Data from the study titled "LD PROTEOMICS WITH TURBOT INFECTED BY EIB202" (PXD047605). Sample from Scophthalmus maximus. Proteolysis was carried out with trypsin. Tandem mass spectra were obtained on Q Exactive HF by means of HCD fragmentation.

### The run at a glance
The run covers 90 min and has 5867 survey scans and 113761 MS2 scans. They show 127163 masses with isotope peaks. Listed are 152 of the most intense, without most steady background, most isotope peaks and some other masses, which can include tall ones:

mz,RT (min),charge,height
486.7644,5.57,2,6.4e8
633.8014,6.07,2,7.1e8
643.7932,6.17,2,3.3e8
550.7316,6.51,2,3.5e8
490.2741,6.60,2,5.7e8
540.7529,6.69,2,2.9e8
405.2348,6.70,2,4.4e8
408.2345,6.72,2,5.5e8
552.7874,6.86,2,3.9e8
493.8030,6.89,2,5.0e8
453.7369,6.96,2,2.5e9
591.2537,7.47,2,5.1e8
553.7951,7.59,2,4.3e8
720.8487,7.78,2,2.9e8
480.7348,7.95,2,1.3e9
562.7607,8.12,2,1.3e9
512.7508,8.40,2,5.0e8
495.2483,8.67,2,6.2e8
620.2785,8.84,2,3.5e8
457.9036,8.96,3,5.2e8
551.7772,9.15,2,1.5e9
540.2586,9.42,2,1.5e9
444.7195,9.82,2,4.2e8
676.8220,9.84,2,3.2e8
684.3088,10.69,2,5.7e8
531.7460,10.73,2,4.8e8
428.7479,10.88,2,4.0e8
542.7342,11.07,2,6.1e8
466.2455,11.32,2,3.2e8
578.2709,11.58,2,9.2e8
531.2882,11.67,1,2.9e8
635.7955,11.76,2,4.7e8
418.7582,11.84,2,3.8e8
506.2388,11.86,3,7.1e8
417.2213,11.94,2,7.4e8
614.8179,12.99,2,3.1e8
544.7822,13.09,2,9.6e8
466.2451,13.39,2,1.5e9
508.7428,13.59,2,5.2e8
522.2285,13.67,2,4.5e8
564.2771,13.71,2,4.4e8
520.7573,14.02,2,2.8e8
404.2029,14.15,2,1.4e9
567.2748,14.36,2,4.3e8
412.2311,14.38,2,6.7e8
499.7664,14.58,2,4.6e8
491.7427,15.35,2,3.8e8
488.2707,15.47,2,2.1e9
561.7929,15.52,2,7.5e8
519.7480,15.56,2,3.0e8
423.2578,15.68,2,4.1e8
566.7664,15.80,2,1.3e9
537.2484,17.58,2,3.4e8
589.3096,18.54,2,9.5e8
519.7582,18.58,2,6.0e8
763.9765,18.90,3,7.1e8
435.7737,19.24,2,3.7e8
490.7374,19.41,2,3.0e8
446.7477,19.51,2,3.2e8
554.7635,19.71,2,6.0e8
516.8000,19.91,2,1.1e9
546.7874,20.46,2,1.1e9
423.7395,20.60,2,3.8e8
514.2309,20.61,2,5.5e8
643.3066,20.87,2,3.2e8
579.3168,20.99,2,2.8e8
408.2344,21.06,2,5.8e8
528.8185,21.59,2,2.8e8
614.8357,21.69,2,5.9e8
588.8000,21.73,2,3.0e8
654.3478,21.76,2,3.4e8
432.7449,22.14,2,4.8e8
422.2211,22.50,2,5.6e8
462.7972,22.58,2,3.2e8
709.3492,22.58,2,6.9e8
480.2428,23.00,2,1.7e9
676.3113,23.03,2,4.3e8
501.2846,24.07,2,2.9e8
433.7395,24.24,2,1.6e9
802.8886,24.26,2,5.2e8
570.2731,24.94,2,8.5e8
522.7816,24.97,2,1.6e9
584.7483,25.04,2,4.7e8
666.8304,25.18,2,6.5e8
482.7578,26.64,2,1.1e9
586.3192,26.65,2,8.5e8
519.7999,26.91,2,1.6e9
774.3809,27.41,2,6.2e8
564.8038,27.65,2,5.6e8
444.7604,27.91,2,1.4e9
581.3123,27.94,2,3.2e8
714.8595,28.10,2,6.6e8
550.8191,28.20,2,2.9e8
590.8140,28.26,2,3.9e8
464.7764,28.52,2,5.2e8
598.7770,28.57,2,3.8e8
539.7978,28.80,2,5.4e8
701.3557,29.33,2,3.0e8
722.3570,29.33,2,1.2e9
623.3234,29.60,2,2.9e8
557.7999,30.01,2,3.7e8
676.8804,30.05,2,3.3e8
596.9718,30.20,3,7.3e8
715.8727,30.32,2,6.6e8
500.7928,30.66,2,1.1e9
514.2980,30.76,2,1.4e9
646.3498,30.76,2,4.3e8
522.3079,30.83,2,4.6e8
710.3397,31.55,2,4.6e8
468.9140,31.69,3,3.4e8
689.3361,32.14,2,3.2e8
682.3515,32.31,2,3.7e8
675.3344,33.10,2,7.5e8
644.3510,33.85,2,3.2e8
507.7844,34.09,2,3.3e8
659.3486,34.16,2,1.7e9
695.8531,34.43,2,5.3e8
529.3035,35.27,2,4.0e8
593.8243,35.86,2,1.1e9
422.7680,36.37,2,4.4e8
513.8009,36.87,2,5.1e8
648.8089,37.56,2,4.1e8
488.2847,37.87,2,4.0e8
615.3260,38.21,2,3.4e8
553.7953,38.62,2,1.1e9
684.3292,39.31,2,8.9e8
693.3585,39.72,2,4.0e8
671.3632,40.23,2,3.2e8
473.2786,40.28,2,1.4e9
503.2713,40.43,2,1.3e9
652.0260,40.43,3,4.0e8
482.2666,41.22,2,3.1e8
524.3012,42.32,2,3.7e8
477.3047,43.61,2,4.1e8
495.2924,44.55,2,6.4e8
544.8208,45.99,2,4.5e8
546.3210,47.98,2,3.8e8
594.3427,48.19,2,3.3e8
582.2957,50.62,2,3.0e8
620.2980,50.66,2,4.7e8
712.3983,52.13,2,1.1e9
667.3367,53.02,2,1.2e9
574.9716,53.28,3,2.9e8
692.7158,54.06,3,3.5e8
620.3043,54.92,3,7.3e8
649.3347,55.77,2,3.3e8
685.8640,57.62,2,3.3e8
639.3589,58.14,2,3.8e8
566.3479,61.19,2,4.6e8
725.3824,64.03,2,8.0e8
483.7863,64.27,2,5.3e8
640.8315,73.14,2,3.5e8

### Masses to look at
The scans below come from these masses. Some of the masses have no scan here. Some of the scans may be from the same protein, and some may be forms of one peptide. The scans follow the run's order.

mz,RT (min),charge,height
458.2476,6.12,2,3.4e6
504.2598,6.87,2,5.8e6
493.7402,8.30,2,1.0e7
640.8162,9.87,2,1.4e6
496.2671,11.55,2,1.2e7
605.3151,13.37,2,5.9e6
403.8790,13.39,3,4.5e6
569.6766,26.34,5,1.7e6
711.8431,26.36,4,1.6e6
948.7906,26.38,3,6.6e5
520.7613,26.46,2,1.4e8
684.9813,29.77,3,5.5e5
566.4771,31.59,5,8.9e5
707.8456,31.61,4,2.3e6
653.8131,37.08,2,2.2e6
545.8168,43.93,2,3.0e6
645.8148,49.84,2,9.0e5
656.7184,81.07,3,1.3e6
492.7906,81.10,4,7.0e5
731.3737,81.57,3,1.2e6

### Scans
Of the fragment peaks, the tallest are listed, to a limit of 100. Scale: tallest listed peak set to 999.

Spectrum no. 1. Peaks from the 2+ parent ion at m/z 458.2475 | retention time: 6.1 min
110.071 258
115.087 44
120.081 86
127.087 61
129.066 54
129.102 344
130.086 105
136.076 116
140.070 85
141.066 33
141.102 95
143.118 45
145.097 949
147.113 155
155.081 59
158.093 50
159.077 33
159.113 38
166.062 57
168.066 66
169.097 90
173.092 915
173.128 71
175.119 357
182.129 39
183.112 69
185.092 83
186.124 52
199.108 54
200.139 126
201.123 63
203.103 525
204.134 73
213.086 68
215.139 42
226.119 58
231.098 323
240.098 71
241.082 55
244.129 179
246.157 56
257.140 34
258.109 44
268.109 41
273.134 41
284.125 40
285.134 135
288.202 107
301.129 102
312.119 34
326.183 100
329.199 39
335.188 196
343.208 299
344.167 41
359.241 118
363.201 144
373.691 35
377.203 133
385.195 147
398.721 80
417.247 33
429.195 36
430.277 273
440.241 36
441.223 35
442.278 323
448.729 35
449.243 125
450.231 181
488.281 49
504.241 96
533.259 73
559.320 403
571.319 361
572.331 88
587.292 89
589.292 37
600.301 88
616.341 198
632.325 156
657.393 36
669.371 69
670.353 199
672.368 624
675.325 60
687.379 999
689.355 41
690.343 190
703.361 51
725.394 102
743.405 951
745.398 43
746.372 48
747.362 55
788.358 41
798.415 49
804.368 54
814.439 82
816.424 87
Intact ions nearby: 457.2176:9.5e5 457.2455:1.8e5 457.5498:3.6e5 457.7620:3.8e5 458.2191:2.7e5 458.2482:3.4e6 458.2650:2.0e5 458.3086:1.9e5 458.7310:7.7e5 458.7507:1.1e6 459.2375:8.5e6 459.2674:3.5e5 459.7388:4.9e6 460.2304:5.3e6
Sequence: TAATEVPAR
Reliability: almost certain, 99%
Protein: Adenylate kinase 2, mitochondrial (AK2, A0A2U9CXE0)
Identified fragments: 743.405 [y7+], 145.097 [a2+], 173.092 [b2+], 672.368 [y6+], 203.103 [int TE-CO], 571.319 [y5+], 175.119 [y1+], 442.278 [y4+], 231.098 [int TE], 343.208 [y3+], 244.129 [b3+], 363.201 [y7-H2O++], 449.243 [precursor-H2O++], 725.394 [y7-H2O+], 326.183 [y3-NH3+], 141.102 [int PA-CO], 169.097 [int PA], 814.439 [y8+], 398.721 [y8-H2O++], 213.086 [int TE-H2O], 155.081 [b2-H2O+], 226.119 [b3-H2O+], 246.157 [y2+], 158.093 [y1-NH3+]

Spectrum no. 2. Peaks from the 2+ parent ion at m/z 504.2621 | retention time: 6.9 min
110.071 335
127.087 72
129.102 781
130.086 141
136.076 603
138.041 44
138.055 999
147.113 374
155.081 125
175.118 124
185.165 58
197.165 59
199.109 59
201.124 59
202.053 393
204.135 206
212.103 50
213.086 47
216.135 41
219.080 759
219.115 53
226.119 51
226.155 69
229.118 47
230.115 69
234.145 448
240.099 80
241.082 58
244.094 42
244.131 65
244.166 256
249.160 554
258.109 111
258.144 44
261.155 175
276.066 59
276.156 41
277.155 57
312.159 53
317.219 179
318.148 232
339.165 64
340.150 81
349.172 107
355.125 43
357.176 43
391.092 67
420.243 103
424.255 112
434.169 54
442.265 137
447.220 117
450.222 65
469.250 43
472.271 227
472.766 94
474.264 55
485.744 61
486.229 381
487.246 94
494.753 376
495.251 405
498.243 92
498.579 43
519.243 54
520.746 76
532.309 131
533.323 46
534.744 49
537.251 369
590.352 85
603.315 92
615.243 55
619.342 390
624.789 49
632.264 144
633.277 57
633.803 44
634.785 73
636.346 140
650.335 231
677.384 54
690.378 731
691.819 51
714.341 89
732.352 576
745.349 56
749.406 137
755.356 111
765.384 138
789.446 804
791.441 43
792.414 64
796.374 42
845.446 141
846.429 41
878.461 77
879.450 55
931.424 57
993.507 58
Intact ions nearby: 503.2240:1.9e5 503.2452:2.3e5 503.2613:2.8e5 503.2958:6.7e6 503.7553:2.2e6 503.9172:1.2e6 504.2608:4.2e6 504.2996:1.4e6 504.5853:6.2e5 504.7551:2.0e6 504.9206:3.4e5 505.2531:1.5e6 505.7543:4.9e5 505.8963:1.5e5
Sequence: AM[+15.9949]VASGSALGK
Reliability: almost certain, 99%
Protein: Adenylate kinase 2, mitochondrial (AK2, A0A2U9CXE0)
Identified fragments: 789.446 [y9+], 129.102 [y1-H2O+], 219.080 [b2+], 690.378 [y8+], 619.342 [y7+], 147.113 [y1+], 318.148 [b3+], 204.135 [y2+], 317.219 [y3+], 130.086 [y1-NH3+], 532.309 [y6+], 155.081 [b2-CH4SO+], 258.144 [y6-NH3++]
Probably co-isolated: KIDC[+57.0215]DLEGHPTPK, charge 3, m/z 503.92; its peaks: 244.166 [y2+], 442.265 [y4+], 636.346 [y6+], 765.384 [y7+], 931.424 [b8+], 993.507 [y9+]

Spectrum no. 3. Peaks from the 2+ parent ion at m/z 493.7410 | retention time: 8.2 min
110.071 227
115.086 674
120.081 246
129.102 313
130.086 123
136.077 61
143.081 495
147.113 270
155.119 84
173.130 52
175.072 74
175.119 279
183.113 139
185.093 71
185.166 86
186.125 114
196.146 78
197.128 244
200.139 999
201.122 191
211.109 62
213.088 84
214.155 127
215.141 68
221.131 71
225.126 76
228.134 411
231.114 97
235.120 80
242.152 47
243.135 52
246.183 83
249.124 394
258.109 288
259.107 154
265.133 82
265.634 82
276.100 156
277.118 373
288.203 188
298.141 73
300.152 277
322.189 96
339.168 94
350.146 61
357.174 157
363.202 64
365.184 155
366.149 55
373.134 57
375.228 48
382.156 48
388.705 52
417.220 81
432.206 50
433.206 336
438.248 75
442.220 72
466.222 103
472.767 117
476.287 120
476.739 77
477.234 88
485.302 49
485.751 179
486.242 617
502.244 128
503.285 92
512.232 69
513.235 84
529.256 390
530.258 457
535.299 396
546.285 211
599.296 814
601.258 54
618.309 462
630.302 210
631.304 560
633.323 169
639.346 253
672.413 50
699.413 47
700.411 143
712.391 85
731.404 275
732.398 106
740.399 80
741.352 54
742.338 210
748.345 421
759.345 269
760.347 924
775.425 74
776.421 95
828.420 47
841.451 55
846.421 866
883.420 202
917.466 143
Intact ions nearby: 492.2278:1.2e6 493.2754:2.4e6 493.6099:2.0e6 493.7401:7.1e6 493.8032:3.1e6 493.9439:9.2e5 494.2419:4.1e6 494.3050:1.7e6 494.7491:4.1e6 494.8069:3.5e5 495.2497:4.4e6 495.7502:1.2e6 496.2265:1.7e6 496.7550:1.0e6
Sequence: NLETPPC[+57.0215]R
Reliability: more likely than not, 70%
Alternative assignments: other (less likely, 30%)
Protein: Adenylate kinase 2, mitochondrial (AK2, A0A2U9CXE0), if the peptide is right
Identified fragments: 200.139 [a2+], 228.134 [b2+], 529.256 [y4+], 175.119 [y1+], 759.345 [y6+], 630.302 [y5+], 357.174 [b3+], 339.168 [b3-H2O+], 265.133 [y4++], 512.232 [y4-NH3+], 211.109 [b2-NH3+], 432.206 [y3+]

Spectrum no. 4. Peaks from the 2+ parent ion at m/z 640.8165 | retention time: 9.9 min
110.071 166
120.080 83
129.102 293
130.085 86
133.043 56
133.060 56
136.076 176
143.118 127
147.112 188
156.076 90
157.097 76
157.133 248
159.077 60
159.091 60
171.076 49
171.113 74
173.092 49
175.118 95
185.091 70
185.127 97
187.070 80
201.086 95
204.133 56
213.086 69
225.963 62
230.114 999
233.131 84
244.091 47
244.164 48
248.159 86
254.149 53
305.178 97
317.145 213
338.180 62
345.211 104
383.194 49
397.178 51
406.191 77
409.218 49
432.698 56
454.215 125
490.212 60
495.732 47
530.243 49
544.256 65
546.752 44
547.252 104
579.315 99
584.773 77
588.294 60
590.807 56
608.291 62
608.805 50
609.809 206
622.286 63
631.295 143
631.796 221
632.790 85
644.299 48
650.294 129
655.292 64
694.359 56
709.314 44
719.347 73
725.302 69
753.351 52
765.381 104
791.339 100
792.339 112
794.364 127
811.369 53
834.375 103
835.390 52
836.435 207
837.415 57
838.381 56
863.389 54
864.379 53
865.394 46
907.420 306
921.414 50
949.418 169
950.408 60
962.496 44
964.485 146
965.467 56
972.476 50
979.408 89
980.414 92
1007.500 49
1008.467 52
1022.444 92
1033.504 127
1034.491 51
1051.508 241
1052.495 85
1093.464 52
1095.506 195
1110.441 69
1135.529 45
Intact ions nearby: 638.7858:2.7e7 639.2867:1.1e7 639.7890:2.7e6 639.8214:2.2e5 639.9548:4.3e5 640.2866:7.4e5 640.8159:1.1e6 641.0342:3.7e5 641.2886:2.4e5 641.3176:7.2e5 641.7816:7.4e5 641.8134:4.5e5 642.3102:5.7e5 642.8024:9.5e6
Sequence: GIHTAVDAAQSPN
Reliability: almost certain, 99%
Protein: Adenylate kinase 2, mitochondrial (AK2, A0A2U9CXE0)
Identified fragments: 230.114 [y2+], 1051.508 [b11+], 317.145 [y3+], 836.435 [b9+], 110.071 [imm. H], 964.485 [b10+], 1033.504 [b11-H2O+], 143.118 [a2+], 765.381 [b8+], 547.252 [y11-NH3++], 579.315 [b6+], 171.113 [b2+], 213.086 [y2-NH3+], 133.060 [y1+], 694.359 [b7+], 1034.491 [b11-NH3+], 409.218 [b4+], 383.194 [b8++], 546.752 [y11-H2O++]

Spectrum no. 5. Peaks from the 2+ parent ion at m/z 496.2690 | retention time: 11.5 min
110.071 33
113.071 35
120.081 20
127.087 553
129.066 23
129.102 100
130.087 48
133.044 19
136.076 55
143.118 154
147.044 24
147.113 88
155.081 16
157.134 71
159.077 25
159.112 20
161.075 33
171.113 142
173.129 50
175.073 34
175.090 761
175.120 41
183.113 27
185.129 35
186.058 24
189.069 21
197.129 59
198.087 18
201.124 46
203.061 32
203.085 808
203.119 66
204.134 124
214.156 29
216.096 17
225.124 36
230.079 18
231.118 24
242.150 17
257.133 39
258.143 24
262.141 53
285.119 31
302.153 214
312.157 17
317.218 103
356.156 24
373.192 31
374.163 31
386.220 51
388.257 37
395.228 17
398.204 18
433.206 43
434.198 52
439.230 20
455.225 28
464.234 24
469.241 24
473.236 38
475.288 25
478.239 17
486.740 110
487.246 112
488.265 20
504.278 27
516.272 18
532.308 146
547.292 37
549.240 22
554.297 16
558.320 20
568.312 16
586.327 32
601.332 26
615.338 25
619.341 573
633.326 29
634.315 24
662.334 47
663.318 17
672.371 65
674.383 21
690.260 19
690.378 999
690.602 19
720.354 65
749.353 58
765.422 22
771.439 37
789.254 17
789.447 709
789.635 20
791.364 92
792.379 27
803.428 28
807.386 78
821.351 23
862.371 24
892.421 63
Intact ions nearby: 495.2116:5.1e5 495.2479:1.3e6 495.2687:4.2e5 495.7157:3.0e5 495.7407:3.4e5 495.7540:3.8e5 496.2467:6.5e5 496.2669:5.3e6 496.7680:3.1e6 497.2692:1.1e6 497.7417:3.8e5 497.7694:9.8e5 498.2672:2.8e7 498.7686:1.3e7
Compared with scan 2, the neutral mass is about 15.99 Da lighter. Shared peaks include scan 2's y1+, y2+, y3+, y6+, y7+, y8+ and y9+. Shifted by that mass: scan 2's b3+ to 302.153.
Sequence: AMVASGSALGK
Reliability: highly likely, 90%
Protein: Adenylate kinase 2, mitochondrial (AK2, A0A2U9CXE0)
Identified fragments: 690.378 [y8+], 203.085 [b2+], 175.090 [a2+], 789.447 [y9+], 619.341 [y7+], 302.153 [b3+], 143.118 [int VA-CO], 532.308 [y6+], 171.113 [int VA], 204.134 [y2+], 317.218 [y3+], 129.102 [y1-H2O+], 147.113 [y1+], 157.134 [int AL-CO], 203.119 [int MV-CO], 672.371 [y8-H2O+], 386.220 [y9-H2O++], 130.087 [y1-NH3+], 388.257 [y4+], 771.439 [y9-H2O+], 185.129 [int AL], 373.192 [b4+], 601.332 [y7-H2O+], 475.288 [y5+], 159.077 [int AS], 231.118 [int MV], 258.143 [y6-NH3++], 198.087 [int ASG-H2O], 242.150 [int ALG], 216.096 [int ASG], 395.228 [y9++]

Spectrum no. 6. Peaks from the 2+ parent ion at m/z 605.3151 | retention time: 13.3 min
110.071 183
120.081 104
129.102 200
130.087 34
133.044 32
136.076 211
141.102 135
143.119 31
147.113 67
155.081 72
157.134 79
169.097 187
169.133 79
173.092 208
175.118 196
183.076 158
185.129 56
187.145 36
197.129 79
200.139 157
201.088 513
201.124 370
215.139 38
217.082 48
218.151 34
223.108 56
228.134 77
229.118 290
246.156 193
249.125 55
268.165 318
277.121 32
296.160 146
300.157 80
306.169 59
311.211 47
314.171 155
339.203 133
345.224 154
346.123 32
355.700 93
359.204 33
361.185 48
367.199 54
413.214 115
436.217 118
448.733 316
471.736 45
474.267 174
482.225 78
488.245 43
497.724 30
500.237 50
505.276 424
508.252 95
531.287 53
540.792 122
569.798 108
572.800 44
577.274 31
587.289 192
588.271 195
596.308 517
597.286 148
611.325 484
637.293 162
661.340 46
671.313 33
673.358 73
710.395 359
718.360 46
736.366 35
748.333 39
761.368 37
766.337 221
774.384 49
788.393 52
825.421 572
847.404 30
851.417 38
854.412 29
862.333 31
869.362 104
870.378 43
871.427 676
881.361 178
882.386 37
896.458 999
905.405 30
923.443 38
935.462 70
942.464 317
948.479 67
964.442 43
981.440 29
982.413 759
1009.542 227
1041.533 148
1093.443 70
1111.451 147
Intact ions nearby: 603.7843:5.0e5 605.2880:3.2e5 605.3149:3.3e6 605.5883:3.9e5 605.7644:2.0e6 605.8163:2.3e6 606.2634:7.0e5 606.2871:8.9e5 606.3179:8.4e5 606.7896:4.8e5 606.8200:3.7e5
Sequence: EAIADVHEGIR
Reliability: almost certain, 99%
Protein: Adenylate kinase 2, mitochondrial (AK2, A0A2U9CXE0)
Identified fragments: 896.458 [y8+], 825.421 [y7+], 596.308 [precursor-H2O++], 201.088 [b2+], 611.325 [y5+], 505.276 [y9++], 710.395 [y6+], 448.733 [y8++], 1009.542 [y9+], 173.092 [a2+], 175.118 [y1+], 110.071 [imm. H], 474.267 [y4+], 183.076 [b2-H2O+], 314.171 [b3+], 345.224 [y3+], 296.160 [b3-H2O+], 540.792 [y10++], 413.214 [y7++], 355.700 [y6++], 300.157 [int IAD], 157.134 [int AI-CO], 482.225 [b5-H2O+], 306.169 [y5++], 185.129 [int AI], 367.199 [b4-H2O+], 500.237 [b5+], 736.366 [b7+]

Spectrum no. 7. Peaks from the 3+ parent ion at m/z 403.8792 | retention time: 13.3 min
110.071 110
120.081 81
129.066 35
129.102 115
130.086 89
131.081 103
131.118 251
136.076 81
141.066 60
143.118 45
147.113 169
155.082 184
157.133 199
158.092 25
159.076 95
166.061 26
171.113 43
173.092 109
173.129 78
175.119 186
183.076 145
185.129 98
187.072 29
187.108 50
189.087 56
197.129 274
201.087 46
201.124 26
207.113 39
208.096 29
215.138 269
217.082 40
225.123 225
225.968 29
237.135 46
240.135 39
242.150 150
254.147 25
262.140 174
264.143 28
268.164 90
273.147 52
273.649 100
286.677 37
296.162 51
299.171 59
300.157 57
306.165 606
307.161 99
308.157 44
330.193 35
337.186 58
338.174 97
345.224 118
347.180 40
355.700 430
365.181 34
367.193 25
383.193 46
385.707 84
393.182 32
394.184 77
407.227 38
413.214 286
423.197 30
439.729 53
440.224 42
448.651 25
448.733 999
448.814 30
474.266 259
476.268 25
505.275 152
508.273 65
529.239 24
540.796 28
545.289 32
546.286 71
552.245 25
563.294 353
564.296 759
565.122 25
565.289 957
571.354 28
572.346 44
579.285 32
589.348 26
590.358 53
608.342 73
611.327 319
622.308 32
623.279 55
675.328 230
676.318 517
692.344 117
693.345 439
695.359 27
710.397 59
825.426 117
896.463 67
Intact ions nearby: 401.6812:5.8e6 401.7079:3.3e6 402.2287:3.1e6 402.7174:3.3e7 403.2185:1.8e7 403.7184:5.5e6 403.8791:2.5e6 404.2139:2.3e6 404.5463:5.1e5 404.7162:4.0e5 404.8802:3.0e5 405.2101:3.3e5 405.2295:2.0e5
Same neutral mass as scan 6, in a different charge state and at about the same time. The peaks in common include scan 6's y6+, y6++, y7+, y7++, y8+, y8++, y9++ and y10++.
Sequence: EAIADVHEGIR
Reliability: almost certain, 99%
Protein: Adenylate kinase 2, mitochondrial (AK2, A0A2U9CXE0)
Identified fragments: 448.733 [y8++], 306.165 [y5++], 355.700 [y6++], 611.327 [y5+], 413.214 [y7++], 474.266 [y4+], 175.119 [y1+], 505.275 [y9++], 183.076 [b2-H2O+], 345.224 [y3+], 825.426 [y7+], 110.071 [imm. H], 173.092 [a2+], 896.463 [y8+], 710.397 [y6+], 337.186 [y9+++], 300.157 [int IAD], 439.729 [y8-H2O++], 296.162 [b3-H2O+], 201.087 [b2+], 440.224 [y8-NH3++], 423.197 [int ADVH], 540.796 [y10++], 158.092 [y1-NH3+], 367.193 [b4-H2O+]

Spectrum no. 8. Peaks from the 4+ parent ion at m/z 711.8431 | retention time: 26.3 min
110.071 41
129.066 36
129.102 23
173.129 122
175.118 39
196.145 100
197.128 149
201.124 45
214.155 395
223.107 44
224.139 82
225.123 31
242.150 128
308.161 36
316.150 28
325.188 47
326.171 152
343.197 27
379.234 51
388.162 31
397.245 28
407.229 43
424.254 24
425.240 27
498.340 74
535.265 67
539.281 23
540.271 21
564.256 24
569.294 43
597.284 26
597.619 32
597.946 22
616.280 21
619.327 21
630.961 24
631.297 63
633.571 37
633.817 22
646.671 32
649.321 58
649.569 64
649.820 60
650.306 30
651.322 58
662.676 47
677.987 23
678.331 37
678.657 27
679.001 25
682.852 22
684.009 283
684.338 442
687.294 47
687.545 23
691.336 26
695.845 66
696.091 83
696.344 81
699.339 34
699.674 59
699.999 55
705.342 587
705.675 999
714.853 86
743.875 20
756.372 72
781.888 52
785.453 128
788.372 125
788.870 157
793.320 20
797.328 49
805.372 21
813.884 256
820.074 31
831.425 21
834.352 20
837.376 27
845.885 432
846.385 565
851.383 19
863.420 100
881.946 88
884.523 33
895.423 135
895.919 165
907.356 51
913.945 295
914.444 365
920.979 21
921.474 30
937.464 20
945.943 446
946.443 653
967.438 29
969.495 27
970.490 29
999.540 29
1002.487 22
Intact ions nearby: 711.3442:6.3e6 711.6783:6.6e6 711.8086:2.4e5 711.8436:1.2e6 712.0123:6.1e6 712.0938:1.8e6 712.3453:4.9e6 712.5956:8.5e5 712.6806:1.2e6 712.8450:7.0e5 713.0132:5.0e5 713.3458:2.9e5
Sequence: SYHEEFNPPKEPM[+15.9949]KDDVTGEPLIR
Reliability: highly likely, 90%
Protein: Adenylate kinase 2, mitochondrial (AK2, A0A2U9CXE0)
Identified fragments: 785.453 [y7+], 696.091 [precursor-CH4SO++++ 13C], 696.344 [precursor-CH4SO++++ 13C2], 498.340 [y4+], 695.845 [precursor-CH4SO++++], 649.569 [y22++++ 13C], 649.820 [y22++++ 13C2], 649.321 [y22++++], 907.356 [b7+], 687.294 [b17+++], 223.107 [a2+], 110.071 [imm. H], 175.118 [y1+], 884.523 [y8+], 646.671 [y17+++], 388.162 [b3+], 921.474 [y16++ 13C], 999.540 [y9+], 969.495 [y17++], 539.281 [y14+++], 920.979 [y16++], 743.875 [y13++], 793.320 [b6+]

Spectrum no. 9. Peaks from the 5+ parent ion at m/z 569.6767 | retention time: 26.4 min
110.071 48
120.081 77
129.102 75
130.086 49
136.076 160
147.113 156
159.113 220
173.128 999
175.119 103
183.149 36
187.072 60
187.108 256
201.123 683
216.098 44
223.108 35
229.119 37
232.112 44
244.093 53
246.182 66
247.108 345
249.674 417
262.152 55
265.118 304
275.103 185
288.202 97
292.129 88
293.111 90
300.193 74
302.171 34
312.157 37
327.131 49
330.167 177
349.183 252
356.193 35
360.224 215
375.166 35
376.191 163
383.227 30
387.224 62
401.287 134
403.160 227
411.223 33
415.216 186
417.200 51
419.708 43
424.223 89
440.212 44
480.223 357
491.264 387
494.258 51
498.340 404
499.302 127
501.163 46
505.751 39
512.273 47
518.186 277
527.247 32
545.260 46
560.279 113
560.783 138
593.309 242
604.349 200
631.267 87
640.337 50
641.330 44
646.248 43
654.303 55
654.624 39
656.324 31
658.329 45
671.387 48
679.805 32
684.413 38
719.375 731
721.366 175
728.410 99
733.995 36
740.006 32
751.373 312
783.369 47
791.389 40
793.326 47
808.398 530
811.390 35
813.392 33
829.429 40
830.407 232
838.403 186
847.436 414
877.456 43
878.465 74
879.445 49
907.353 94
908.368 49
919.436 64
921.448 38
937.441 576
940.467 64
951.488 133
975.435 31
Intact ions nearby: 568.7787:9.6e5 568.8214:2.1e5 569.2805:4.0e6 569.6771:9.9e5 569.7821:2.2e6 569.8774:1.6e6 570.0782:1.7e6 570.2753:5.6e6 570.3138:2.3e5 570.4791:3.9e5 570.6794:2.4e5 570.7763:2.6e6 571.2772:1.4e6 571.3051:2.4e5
The same neutral mass as scan 8, at another charge and at about the same time. Shared peaks include that scan's b6+, b7+, y1+ and y4+.
Sequence: SYHEEFNPPKEPM[+15.9949]KDDVTGEPLIR
Reliability: highly likely, 90%
Protein: Adenylate kinase 2, mitochondrial (AK2, A0A2U9CXE0)
Identified fragments: 808.398 [y14++], 249.674 [y4++], 498.340 [y4+], 491.264 [y9-H2O++], 136.076 [imm. Y], 401.287 [y3+], 175.119 [y1+], 288.202 [y2+], 907.353 [b7+], 120.081 [imm. F], 110.071 [imm. H], 793.326 [b6+], 646.248 [b5+], 684.413 [y6+], 223.108 [a2+], 679.805 [b11++], 740.006 [b19+++]
Probably co-isolated: SVLSPSFTSGR, charge 2, m/z 569.30; its peaks: 187.108 [b2+], 300.193 [b3+], 387.224 [b4+], 751.373 [y7+], 838.403 [y8+], 951.488 [y9+]

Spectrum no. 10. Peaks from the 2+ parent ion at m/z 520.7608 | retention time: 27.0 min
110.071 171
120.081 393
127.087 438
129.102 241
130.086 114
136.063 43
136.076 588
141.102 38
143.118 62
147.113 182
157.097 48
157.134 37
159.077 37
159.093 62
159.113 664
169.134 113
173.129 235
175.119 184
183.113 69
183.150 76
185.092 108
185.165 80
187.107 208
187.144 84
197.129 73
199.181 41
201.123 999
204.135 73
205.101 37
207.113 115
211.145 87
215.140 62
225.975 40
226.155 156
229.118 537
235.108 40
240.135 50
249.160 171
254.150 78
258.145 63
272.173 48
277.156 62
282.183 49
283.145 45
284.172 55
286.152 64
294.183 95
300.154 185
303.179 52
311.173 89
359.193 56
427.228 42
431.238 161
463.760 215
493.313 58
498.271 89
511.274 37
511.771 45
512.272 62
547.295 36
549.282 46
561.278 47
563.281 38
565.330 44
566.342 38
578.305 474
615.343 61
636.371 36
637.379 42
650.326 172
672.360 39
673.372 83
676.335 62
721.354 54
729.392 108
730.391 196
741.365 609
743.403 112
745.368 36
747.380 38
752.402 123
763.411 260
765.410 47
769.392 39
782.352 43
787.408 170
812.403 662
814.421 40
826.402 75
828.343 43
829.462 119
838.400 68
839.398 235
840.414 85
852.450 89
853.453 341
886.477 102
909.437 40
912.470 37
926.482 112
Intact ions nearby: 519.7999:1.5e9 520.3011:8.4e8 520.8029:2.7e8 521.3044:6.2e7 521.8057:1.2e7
Sequence: DLAYFQQR
Reliability: highly likely, 95%
Protein: Putative rapamycin-insensitive companion of mTOR-like (SMAX5B_010883, A0A2U9BRT8)
Identified fragments: 201.123 [a2+], 812.403 [y6+], 741.365 [y5+], 136.076 [imm. Y], 229.118 [b2+], 578.305 [y4+], 120.081 [imm. F], 300.154 [b3+], 175.119 [y1+], 431.238 [y3+], 286.152 [y2-NH3+], 303.179 [y2+], 561.278 [y4-NH3+]

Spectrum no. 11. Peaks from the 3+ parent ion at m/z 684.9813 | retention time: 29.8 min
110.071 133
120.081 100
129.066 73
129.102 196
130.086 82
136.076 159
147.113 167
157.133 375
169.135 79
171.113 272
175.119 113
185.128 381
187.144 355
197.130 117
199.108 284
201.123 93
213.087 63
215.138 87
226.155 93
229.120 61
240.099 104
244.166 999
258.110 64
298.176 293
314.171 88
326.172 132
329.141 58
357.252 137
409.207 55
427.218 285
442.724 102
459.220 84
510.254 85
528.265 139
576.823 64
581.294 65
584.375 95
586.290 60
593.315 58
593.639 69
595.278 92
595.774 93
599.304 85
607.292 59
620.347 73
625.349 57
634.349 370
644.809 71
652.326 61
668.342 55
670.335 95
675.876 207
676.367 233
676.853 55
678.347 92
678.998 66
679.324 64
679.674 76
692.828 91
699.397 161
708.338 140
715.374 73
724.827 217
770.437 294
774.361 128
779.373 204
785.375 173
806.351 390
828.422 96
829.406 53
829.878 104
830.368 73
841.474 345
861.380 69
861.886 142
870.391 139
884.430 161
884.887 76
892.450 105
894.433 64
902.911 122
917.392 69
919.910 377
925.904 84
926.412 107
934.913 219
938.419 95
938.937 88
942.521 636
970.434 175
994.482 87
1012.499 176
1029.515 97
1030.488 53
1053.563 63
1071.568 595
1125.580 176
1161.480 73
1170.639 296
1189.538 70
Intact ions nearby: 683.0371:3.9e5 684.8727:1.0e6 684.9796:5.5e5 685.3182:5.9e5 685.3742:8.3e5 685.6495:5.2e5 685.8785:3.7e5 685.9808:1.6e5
Sequence: LAEQYC[+57.0215]VC[+57.0215]HLATGDM[+15.9949]LR
Reliability: almost certain, 99%
Protein: Adenylate kinase 2, mitochondrial (AK2, A0A2U9CXE0)
Identified fragments: 806.351 [y13++], 185.128 [b2+], 157.133 [a2+], 934.913 [y15++], 724.827 [y12++], 779.373 [y7+], 1012.499 [y9-NH3+], 970.434 [y16++], 136.076 [imm. Y], 861.886 [y14-NH3++], 708.338 [y6+], 870.391 [y14++], 110.071 [imm. H], 774.361 [y13-CH4SO++], 902.911 [y15-CH4SO++], 175.119 [y1+], 926.412 [y15-H2O++ 13C], 892.450 [y8+], 1029.515 [y9+], 595.774 [y10++ 13C], 595.278 [y10++], 692.828 [y12-CH4SO++], 314.171 [b3+], 925.904 [y15-H2O++], 1161.480 [b9+], 715.374 [y7-CH4SO+], 644.809 [y11++], 1189.538 [y10+], 861.380 [y14-H2O++], 607.292 [y5+]
Probably co-isolated: TPVETAADVQIPK, charge 2, m/z 684.87; its peaks: 147.113 [y1+], 199.108 [b2+], 244.166 [y2+], 298.176 [b3+], 357.252 [y3+], 427.218 [b4+], 528.265 [b5+], 584.375 [y5+], 599.304 [b6+], 770.437 [y7+], 841.474 [y8+], 884.430 [b9+], 942.521 [y9+], 1071.568 [y10+], 1125.580 [b11+], 1170.639 [y11+]

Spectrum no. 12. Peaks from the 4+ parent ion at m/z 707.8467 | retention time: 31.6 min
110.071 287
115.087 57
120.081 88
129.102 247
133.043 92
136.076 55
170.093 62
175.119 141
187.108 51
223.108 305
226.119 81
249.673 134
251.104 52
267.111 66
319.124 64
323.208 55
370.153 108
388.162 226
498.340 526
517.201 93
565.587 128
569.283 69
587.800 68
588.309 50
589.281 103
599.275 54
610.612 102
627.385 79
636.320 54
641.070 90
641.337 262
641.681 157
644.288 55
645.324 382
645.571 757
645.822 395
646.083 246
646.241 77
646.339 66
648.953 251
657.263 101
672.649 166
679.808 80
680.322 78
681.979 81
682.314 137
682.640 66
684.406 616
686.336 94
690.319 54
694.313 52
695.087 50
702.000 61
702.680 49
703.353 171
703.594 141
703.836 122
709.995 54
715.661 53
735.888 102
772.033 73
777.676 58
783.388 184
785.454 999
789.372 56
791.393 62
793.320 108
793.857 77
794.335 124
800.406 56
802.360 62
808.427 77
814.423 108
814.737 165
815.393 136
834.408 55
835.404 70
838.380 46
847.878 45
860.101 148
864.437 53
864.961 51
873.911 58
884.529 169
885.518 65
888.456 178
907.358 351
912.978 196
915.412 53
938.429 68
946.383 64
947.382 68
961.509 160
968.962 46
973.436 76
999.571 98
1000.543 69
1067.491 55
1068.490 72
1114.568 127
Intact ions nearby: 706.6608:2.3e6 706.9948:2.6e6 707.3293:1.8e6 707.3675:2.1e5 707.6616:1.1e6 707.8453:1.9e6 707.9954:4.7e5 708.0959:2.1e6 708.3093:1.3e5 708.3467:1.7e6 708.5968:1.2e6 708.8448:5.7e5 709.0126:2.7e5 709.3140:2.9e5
Relative to scan 8, the neutral mass is about 15.99 Da lighter. Recurring here: that scan's b3+, b6+, b7+, y1+, y4+, y7+ and y8+. Moved by the same mass, divided by the ion's charge: scan 8's b17+++ to 681.979, y13++ to 735.888, y16++ to 912.978, y17++ to 961.509, y17+++ to 641.337.
Sequence: SYHEEFNPPKEPMKDDVTGEPLIR
Reliability: almost certain, 99%
Protein: Adenylate kinase 2, mitochondrial (AK2, A0A2U9CXE0)
Identified fragments: 785.454 [y7+], 645.571 [y22++++ 13C], 684.406 [y6+], 498.340 [y4+], 645.822 [y22++++ 13C2], 645.324 [y22++++], 907.358 [b7+], 223.108 [a2+], 110.071 [imm. H], 641.337 [y17+++], 648.953 [b16+++], 388.162 [b3+], 912.978 [y16++], 703.353 [precursor-H2O++++], 884.529 [y8+], 961.509 [y17++], 860.101 [y22+++], 703.594 [precursor-NH3++++], 175.119 [y1+], 682.314 [b17+++ 13C], 249.673 [y4++], 1114.568 [y10+], 793.320 [b6+], 370.153 [b3-H2O+], 735.888 [y13++], 610.612 [b15+++], 517.201 [b4+], 120.081 [imm. F], 681.979 [b17+++], 679.808 [b11++], 627.385 [y5+], 646.241 [b5+], 793.857 [b13++], 267.111 [int HE], 791.393 [y14-H2O++], 777.676 [b20+++], 800.406 [y14++], 136.076 [imm. Y], 323.208 [int PPK], 715.661 [b18+++], 915.412 [b15++], 251.104 [b2+]

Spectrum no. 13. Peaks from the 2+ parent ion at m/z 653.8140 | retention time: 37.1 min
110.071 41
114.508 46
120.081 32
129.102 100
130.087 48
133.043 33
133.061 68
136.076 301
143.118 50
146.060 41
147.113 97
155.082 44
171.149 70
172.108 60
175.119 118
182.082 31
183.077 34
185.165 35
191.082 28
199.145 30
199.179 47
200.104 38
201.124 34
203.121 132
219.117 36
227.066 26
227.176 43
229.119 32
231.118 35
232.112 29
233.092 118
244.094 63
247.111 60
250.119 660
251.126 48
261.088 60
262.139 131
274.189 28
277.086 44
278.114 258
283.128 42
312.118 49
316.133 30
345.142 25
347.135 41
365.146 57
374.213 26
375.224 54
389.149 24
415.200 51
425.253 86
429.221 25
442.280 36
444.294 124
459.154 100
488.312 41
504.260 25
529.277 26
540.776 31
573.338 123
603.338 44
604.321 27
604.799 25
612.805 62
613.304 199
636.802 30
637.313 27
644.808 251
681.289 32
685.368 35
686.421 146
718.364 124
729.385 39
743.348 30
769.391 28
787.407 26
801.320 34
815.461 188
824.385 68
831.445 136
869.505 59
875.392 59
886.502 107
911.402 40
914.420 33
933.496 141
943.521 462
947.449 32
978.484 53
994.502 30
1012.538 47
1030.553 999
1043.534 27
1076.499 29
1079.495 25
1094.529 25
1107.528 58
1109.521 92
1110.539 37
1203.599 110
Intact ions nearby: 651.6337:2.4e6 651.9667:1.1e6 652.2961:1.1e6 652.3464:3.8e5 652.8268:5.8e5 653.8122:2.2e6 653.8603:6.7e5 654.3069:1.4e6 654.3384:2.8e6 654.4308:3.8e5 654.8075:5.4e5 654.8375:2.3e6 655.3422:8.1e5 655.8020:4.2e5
Sequence: QAEM[+15.9949]LDDLLDK
Reliability: almost certain, 99%
Protein: Adenylate kinase 2, mitochondrial (AK2, A0A2U9CXE0)
Identified fragments: 644.808 [precursor-H2O++], 831.445 [y7+], 262.139 [y2+], 718.364 [y6+], 129.102 [y1-H2O+], 459.154 [b4-NH3+], 147.113 [y1+], 172.108 [a2+], 1107.528 [y9+], 375.224 [y3+], 978.484 [y8+], 312.118 [b3-NH3+], 130.087 [y1-NH3+], 603.338 [y5+], 488.312 [y4+], 200.104 [b2+], 183.077 [b2-NH3+], 1043.534 [y9-CH4SO+]

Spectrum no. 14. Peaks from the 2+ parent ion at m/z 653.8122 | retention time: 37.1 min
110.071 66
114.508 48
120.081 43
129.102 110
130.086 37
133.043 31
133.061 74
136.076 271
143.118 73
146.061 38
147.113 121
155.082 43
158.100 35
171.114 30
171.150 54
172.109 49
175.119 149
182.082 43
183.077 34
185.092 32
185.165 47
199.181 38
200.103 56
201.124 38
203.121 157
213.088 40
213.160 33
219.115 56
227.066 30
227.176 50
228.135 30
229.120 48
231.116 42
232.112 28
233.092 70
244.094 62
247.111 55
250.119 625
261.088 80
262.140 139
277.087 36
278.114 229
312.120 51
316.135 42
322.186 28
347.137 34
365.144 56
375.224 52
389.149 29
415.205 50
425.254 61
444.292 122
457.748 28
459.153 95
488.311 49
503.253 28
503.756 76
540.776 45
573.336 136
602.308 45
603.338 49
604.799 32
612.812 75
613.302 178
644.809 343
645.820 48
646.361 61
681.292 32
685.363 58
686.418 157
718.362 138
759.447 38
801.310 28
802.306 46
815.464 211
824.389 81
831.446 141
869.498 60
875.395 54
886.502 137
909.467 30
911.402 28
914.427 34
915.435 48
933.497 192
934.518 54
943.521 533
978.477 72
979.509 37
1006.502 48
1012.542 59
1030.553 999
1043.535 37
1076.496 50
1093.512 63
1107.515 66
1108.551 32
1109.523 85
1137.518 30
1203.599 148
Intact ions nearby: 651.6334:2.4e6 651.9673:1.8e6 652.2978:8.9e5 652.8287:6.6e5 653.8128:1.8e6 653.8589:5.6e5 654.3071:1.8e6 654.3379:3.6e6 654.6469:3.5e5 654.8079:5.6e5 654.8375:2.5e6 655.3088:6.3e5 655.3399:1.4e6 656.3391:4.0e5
Same precursor as scan 13 and at about the same time. The peaks in common include that scan's y2+, y3+, y4+, y5+, y6+, y7+, y8+ and y9+.
Sequence: QAEM[+15.9949]LDDLLDK
Reliability: almost certain, 99%
Protein: Adenylate kinase 2, mitochondrial (AK2, A0A2U9CXE0)
Identified fragments: 644.809 [precursor-H2O++], 831.446 [y7+], 262.140 [y2+], 718.362 [y6+], 147.113 [y1+], 129.102 [y1-H2O+], 459.153 [b4-NH3+], 978.477 [y8+], 1107.515 [y9+], 200.103 [b2+], 375.224 [y3+], 312.120 [b3-NH3+], 603.338 [y5+], 488.311 [y4+], 172.109 [a2+], 130.086 [y1-NH3+], 183.077 [b2-NH3+], 801.310 [b7-H2O+]

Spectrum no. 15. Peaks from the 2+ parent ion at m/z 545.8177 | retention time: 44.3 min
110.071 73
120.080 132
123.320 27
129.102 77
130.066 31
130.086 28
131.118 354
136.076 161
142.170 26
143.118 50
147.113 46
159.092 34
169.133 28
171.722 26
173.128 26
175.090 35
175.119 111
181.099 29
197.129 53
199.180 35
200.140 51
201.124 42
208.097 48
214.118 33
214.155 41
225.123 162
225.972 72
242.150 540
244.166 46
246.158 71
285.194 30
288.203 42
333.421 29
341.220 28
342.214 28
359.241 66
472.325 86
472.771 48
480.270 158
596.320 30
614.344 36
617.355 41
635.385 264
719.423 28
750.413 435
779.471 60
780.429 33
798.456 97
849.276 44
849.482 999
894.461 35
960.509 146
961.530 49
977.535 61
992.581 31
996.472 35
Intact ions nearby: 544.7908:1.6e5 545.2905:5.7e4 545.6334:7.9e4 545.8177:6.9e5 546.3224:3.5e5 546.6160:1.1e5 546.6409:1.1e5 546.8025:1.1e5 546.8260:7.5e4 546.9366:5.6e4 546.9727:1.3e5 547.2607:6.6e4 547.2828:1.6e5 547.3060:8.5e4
Sequence: LQVDYLIAR
Reliability: almost certain, 99%
Protein: Putative rapamycin-insensitive companion of mTOR-like (SMAX5B_010883, A0A2U9BRT8)
Identified fragments: 849.482 [y7+], 242.150 [b2+], 750.413 [y6+], 635.385 [y5+], 225.123 [b2-NH3+], 136.076 [imm. Y], 480.270 [y8-H2O++], 960.509 [y8-NH3+], 175.119 [y1+], 472.325 [y4+], 246.158 [y2+], 359.241 [y3+], 977.535 [y8+], 214.155 [a2+], 341.220 [b3+], 342.214 [y3-NH3+]

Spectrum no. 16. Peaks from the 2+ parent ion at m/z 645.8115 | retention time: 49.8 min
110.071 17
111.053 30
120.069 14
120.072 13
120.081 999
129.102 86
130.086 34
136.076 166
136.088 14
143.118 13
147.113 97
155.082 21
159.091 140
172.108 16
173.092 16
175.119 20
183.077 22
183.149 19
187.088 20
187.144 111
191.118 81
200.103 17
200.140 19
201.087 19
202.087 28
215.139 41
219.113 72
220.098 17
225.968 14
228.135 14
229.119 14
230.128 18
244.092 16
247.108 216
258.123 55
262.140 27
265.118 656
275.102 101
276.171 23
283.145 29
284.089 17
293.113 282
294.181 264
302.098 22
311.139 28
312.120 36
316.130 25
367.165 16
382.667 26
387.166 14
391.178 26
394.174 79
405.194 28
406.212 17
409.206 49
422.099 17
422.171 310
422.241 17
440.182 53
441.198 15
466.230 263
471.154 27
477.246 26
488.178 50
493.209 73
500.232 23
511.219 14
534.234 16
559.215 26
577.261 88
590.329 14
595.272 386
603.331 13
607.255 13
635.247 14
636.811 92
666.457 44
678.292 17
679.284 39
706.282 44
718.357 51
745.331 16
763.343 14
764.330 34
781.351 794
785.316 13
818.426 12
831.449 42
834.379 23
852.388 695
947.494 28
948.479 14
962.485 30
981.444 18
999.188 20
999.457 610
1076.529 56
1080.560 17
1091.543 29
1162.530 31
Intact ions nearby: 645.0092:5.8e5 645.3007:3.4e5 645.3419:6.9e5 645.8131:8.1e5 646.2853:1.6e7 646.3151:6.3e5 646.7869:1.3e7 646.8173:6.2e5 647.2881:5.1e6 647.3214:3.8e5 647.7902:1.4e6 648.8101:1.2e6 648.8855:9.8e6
Relative to scan 14, the neutral mass is about 16.00 Da lighter. Recurring here: that scan's b2+, y1+, y2+, y5+, y6+ and y7+. Shifted by that mass: scan 14's y8+ to 962.485.
Sequence: QAEMLDDLLDK
Reliability: highly likely, 90%
Protein: Adenylate kinase 2, mitochondrial (AK2, A0A2U9CXE0)
Identified fragments: 147.113 [y1+], 636.811 [precursor-H2O++], 129.102 [y1-H2O+], 718.357 [y6+], 831.449 [y7+], 312.120 [b3-NH3+], 130.086 [y1-NH3+], 962.485 [y8+], 1091.543 [y9+], 311.139 [b3-H2O+], 262.140 [y2+], 183.077 [b2-NH3+], 200.103 [b2+], 172.108 [a2+], 603.331 [y5+], 785.316 [b7-H2O+]
Probably co-isolated: EYFAWEGDFK, charge 2, m/z 646.28; its peaks: 293.113 [b2+], 294.181 [y2+], 409.206 [y3+], 440.182 [b3+], 466.230 [y4+], 511.219 [b4+], 595.272 [y5+], 781.351 [y6+], 852.388 [y7+], 999.457 [y8+]

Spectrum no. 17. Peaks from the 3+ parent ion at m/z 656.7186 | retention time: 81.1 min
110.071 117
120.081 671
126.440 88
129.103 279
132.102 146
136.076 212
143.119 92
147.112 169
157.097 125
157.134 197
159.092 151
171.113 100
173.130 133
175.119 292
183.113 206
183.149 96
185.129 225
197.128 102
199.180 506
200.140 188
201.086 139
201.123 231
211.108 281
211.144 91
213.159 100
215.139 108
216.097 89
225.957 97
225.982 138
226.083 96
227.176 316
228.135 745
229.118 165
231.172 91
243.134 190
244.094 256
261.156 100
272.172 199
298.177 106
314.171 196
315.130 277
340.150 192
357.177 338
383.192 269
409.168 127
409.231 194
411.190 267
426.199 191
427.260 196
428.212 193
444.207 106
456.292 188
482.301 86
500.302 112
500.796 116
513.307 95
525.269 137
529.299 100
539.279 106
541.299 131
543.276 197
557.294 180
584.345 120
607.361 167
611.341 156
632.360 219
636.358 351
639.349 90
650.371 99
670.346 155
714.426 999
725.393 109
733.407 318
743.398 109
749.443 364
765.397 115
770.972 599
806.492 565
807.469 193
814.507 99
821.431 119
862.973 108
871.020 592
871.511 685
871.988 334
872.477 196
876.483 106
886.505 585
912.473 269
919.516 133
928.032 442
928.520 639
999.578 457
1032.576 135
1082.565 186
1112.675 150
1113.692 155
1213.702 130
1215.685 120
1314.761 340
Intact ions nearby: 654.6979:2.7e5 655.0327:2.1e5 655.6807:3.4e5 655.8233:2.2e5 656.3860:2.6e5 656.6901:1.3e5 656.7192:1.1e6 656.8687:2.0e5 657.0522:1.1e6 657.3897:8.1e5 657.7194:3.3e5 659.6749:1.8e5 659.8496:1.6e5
Sequence: INEALITTILHLLNHPR
Reliability: almost certain, 99%
Protein: Putative rapamycin-insensitive companion of mTOR-like (SMAX5B_010883, A0A2U9BRT8)
Identified fragments: 714.426 [y12++], 228.135 [b2+], 770.972 [y13++], 871.020 [y15++], 886.505 [y7+], 806.492 [y14++], 199.180 [int LI-CO], 999.578 [y8+], 928.032 [y16++], 749.443 [y6+], 636.358 [y5+], 1314.761 [y11+], 357.177 [b3+], 227.176 [int LI], 175.119 [y1+], 211.108 [b2-NH3+], 315.130 [int NEA], 411.190 [b4-NH3+], 244.094 [int NE], 185.129 [int AL], 272.172 [y2+], 157.134 [int AL-CO], 314.171 [int EAL], 409.231 [y3+], 428.212 [b4+], 340.150 [b3-NH3+], 200.140 [a2+], 607.361 [y10++], 1112.675 [y9+], 201.086 [int EA], 919.516 [y16-NH3++], 541.299 [b5+], 1213.702 [y10+], 110.071 [imm. H], 500.302 [y8++], 215.139 [int IT], 197.128 [int IT-H2O], 226.083 [int NE-H2O], 513.307 [a5+], 216.097 [int NE-CO]

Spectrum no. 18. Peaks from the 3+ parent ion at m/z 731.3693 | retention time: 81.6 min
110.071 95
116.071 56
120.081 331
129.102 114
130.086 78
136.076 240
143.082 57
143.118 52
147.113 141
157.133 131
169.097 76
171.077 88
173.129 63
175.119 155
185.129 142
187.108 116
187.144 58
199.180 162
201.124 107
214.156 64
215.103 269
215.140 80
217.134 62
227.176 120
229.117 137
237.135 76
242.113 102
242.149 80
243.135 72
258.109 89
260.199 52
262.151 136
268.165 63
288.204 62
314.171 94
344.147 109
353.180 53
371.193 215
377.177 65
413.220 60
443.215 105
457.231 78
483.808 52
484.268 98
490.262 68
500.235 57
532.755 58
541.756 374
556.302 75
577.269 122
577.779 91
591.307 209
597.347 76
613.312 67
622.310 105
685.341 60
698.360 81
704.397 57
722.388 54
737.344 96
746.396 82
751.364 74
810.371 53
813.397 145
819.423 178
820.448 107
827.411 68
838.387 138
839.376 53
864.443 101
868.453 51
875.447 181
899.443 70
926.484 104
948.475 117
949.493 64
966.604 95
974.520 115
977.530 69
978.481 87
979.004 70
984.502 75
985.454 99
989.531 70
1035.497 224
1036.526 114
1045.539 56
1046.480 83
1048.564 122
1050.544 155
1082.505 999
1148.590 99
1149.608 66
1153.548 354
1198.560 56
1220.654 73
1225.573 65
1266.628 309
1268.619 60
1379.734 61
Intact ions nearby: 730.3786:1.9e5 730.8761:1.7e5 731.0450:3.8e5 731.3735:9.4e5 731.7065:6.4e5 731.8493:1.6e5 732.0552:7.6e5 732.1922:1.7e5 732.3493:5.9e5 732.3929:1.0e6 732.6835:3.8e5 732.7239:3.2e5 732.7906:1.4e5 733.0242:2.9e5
Sequence: VDVELEQILAPFTDFHYR
Reliability: almost certain, 99%
Protein: Putative rapamycin-insensitive companion of mTOR-like (SMAX5B_010883, A0A2U9BRT8)
Identified fragments: 1082.505 [y8+], 541.756 [y8++], 1153.548 [y9+], 120.081 [imm. F], 1266.628 [y10+], 215.103 [b2+], 136.076 [imm. Y], 371.193 [int LEQ], 875.447 [y14++], 199.180 [int IL-CO], 175.119 [y1+], 813.397 [b7+], 838.387 [y6+], 229.117 [int VE], 577.269 [y9++], 227.176 [int IL], 187.108 [a2+], 344.147 [int DVE], 201.124 [int VE-CO], 443.215 [b4+], 622.310 [y4+], 926.484 [b8+], 985.454 [y7+], 737.344 [y5+], 110.071 [imm. H], 314.171 [b3+], 258.109 [int EQ], 215.140 [int EL-CO], 242.149 [int QI], 457.231 [y3-H2O+], 169.097 [int AP], 556.302 [b5+], 243.135 [int EL], 214.156 [int QI-CO], 685.341 [b6+], 532.755 [y8-H2O++], 500.235 [int ELEQ], 353.180 [int LEQ-H2O]
Probably co-isolated: ALVDELEEM[+15.9949]ISEDITLDSR, charge 3, m/z 732.02; its peaks: 185.129 [b2+], 262.151 [y2+], 377.177 [y3+], 490.262 [y4+], 591.307 [y5+], 704.397 [y6+], 819.423 [y7+], 899.443 [b8+], 1035.497 [y9+]

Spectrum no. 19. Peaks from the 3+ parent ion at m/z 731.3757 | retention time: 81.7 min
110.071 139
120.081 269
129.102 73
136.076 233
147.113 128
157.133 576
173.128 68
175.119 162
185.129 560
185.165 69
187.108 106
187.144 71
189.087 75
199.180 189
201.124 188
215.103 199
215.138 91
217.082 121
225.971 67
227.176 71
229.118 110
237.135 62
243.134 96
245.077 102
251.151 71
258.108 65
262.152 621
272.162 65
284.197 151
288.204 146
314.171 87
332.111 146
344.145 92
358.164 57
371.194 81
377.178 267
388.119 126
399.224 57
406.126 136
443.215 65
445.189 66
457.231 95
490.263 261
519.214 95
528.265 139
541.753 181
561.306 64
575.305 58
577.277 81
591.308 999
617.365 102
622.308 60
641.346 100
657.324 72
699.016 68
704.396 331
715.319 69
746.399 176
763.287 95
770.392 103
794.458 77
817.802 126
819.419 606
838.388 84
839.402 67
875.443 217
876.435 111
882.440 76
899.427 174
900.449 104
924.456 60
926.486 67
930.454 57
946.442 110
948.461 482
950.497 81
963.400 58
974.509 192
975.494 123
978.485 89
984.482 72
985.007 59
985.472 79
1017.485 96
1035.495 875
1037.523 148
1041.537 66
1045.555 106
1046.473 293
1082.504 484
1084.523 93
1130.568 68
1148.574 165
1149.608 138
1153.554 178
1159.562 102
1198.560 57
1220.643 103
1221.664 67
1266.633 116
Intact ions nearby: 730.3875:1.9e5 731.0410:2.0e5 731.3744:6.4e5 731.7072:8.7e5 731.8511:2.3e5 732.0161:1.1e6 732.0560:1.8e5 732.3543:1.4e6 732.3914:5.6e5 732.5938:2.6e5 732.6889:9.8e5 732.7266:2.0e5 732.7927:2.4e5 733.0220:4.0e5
Same precursor as scan 18 and at about the same time. The peaks in common include that scan's y6+, y7+, y8+, y8++, y9+, y9++, y10+ and y14++.
Sequence: VDVELEQILAPFTDFHYR
Reliability: almost certain, 99%
Protein: Putative rapamycin-insensitive companion of mTOR-like (SMAX5B_010883, A0A2U9BRT8)
Identified fragments: 1082.504 [y8+], 120.081 [imm. F], 136.076 [imm. Y], 875.443 [y14++], 215.103 [b2+], 541.753 [y8++], 1153.554 [y9+], 175.119 [y1+], 110.071 [imm. H], 1266.633 [y10+], 187.108 [a2+], 457.231 [y3-H2O+], 314.171 [b3+], 838.388 [y6+], 577.277 [y9++], 985.472 [y7+], 926.486 [b8+], 443.215 [b4+], 622.308 [y4+]
Probably co-isolated: ALVDELEEM[+15.9949]ISEDITLDSR, charge 3, m/z 732.02; its peaks: 185.129 [b2+], 262.152 [y2+], 284.197 [b3+], 377.178 [y3+], 399.224 [b4+], 490.263 [y4+], 528.265 [b5+], 591.308 [y5+], 704.396 [y6+], 770.392 [b7+], 819.419 [y7+], 948.461 [y8+], 1035.495 [y9+], 1046.473 [b9+], 1159.562 [b10+]

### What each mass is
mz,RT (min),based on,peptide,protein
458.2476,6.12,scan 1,TAATEVPAR,AK2
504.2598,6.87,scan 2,AM[+15.9949]VASGSALGK,AK2
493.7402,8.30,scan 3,NLETPPC[+57.0215]R (uncertain),"AK2, if the peptide is right"
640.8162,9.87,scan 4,GIHTAVDAAQSPN,AK2
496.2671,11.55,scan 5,AMVASGSALGK,AK2
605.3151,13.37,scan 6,EAIADVHEGIR,AK2
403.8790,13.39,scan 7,EAIADVHEGIR,AK2
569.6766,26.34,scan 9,SYHEEFNPPKEPM[+15.9949]KDDVTGEPLIR,AK2
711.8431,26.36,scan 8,SYHEEFNPPKEPM[+15.9949]KDDVTGEPLIR,AK2
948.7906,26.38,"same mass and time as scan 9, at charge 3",SYHEEFNPPKEPM[+15.9949]KDDVTGEPLIR,AK2
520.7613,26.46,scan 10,DLAYFQQR,Putative rapamycin-insensitive companion of mTOR-like (A0A2U9BRT8)
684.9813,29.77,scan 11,LAEQYC[+57.0215]VC[+57.0215]HLATGDM[+15.9949]LR,AK2
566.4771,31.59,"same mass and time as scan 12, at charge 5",SYHEEFNPPKEPMKDDVTGEPLIR,AK2
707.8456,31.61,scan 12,SYHEEFNPPKEPMKDDVTGEPLIR,AK2
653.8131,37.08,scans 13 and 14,QAEM[+15.9949]LDDLLDK,AK2
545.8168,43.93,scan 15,LQVDYLIAR,Putative rapamycin-insensitive companion of mTOR-like (A0A2U9BRT8)
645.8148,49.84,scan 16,QAEMLDDLLDK,AK2
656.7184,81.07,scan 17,INEALITTILHLLNHPR,Putative rapamycin-insensitive companion of mTOR-like (A0A2U9BRT8)
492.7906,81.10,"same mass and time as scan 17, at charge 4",INEALITTILHLLNHPR,Putative rapamycin-insensitive companion of mTOR-like (A0A2U9BRT8)
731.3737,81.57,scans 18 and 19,VDVELEQILAPFTDFHYR,Putative rapamycin-insensitive companion of mTOR-like (A0A2U9BRT8)

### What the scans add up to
- Scans 1, 2, 4, 5, 6, 7, 8, 9, 11, 12, 13, 14 and 16: 7 peptides of Adenylate kinase 2, mitochondrial (AK2, A0A2U9CXE0). These scans cover residues 9-19, 37-64, 109-119, 153-176, 207-219 and 230-238 of its 365 residues. Scan 3 may belong here too.
- Scans 10, 15, 17, 18 and 19: 4 peptides of Putative rapamycin-insensitive companion of mTOR-like (SMAX5B_010883, A0A2U9BRT8). These scans cover residues 123-131, 223-239, 246-263 and 1475-1482 of its 1735 residues.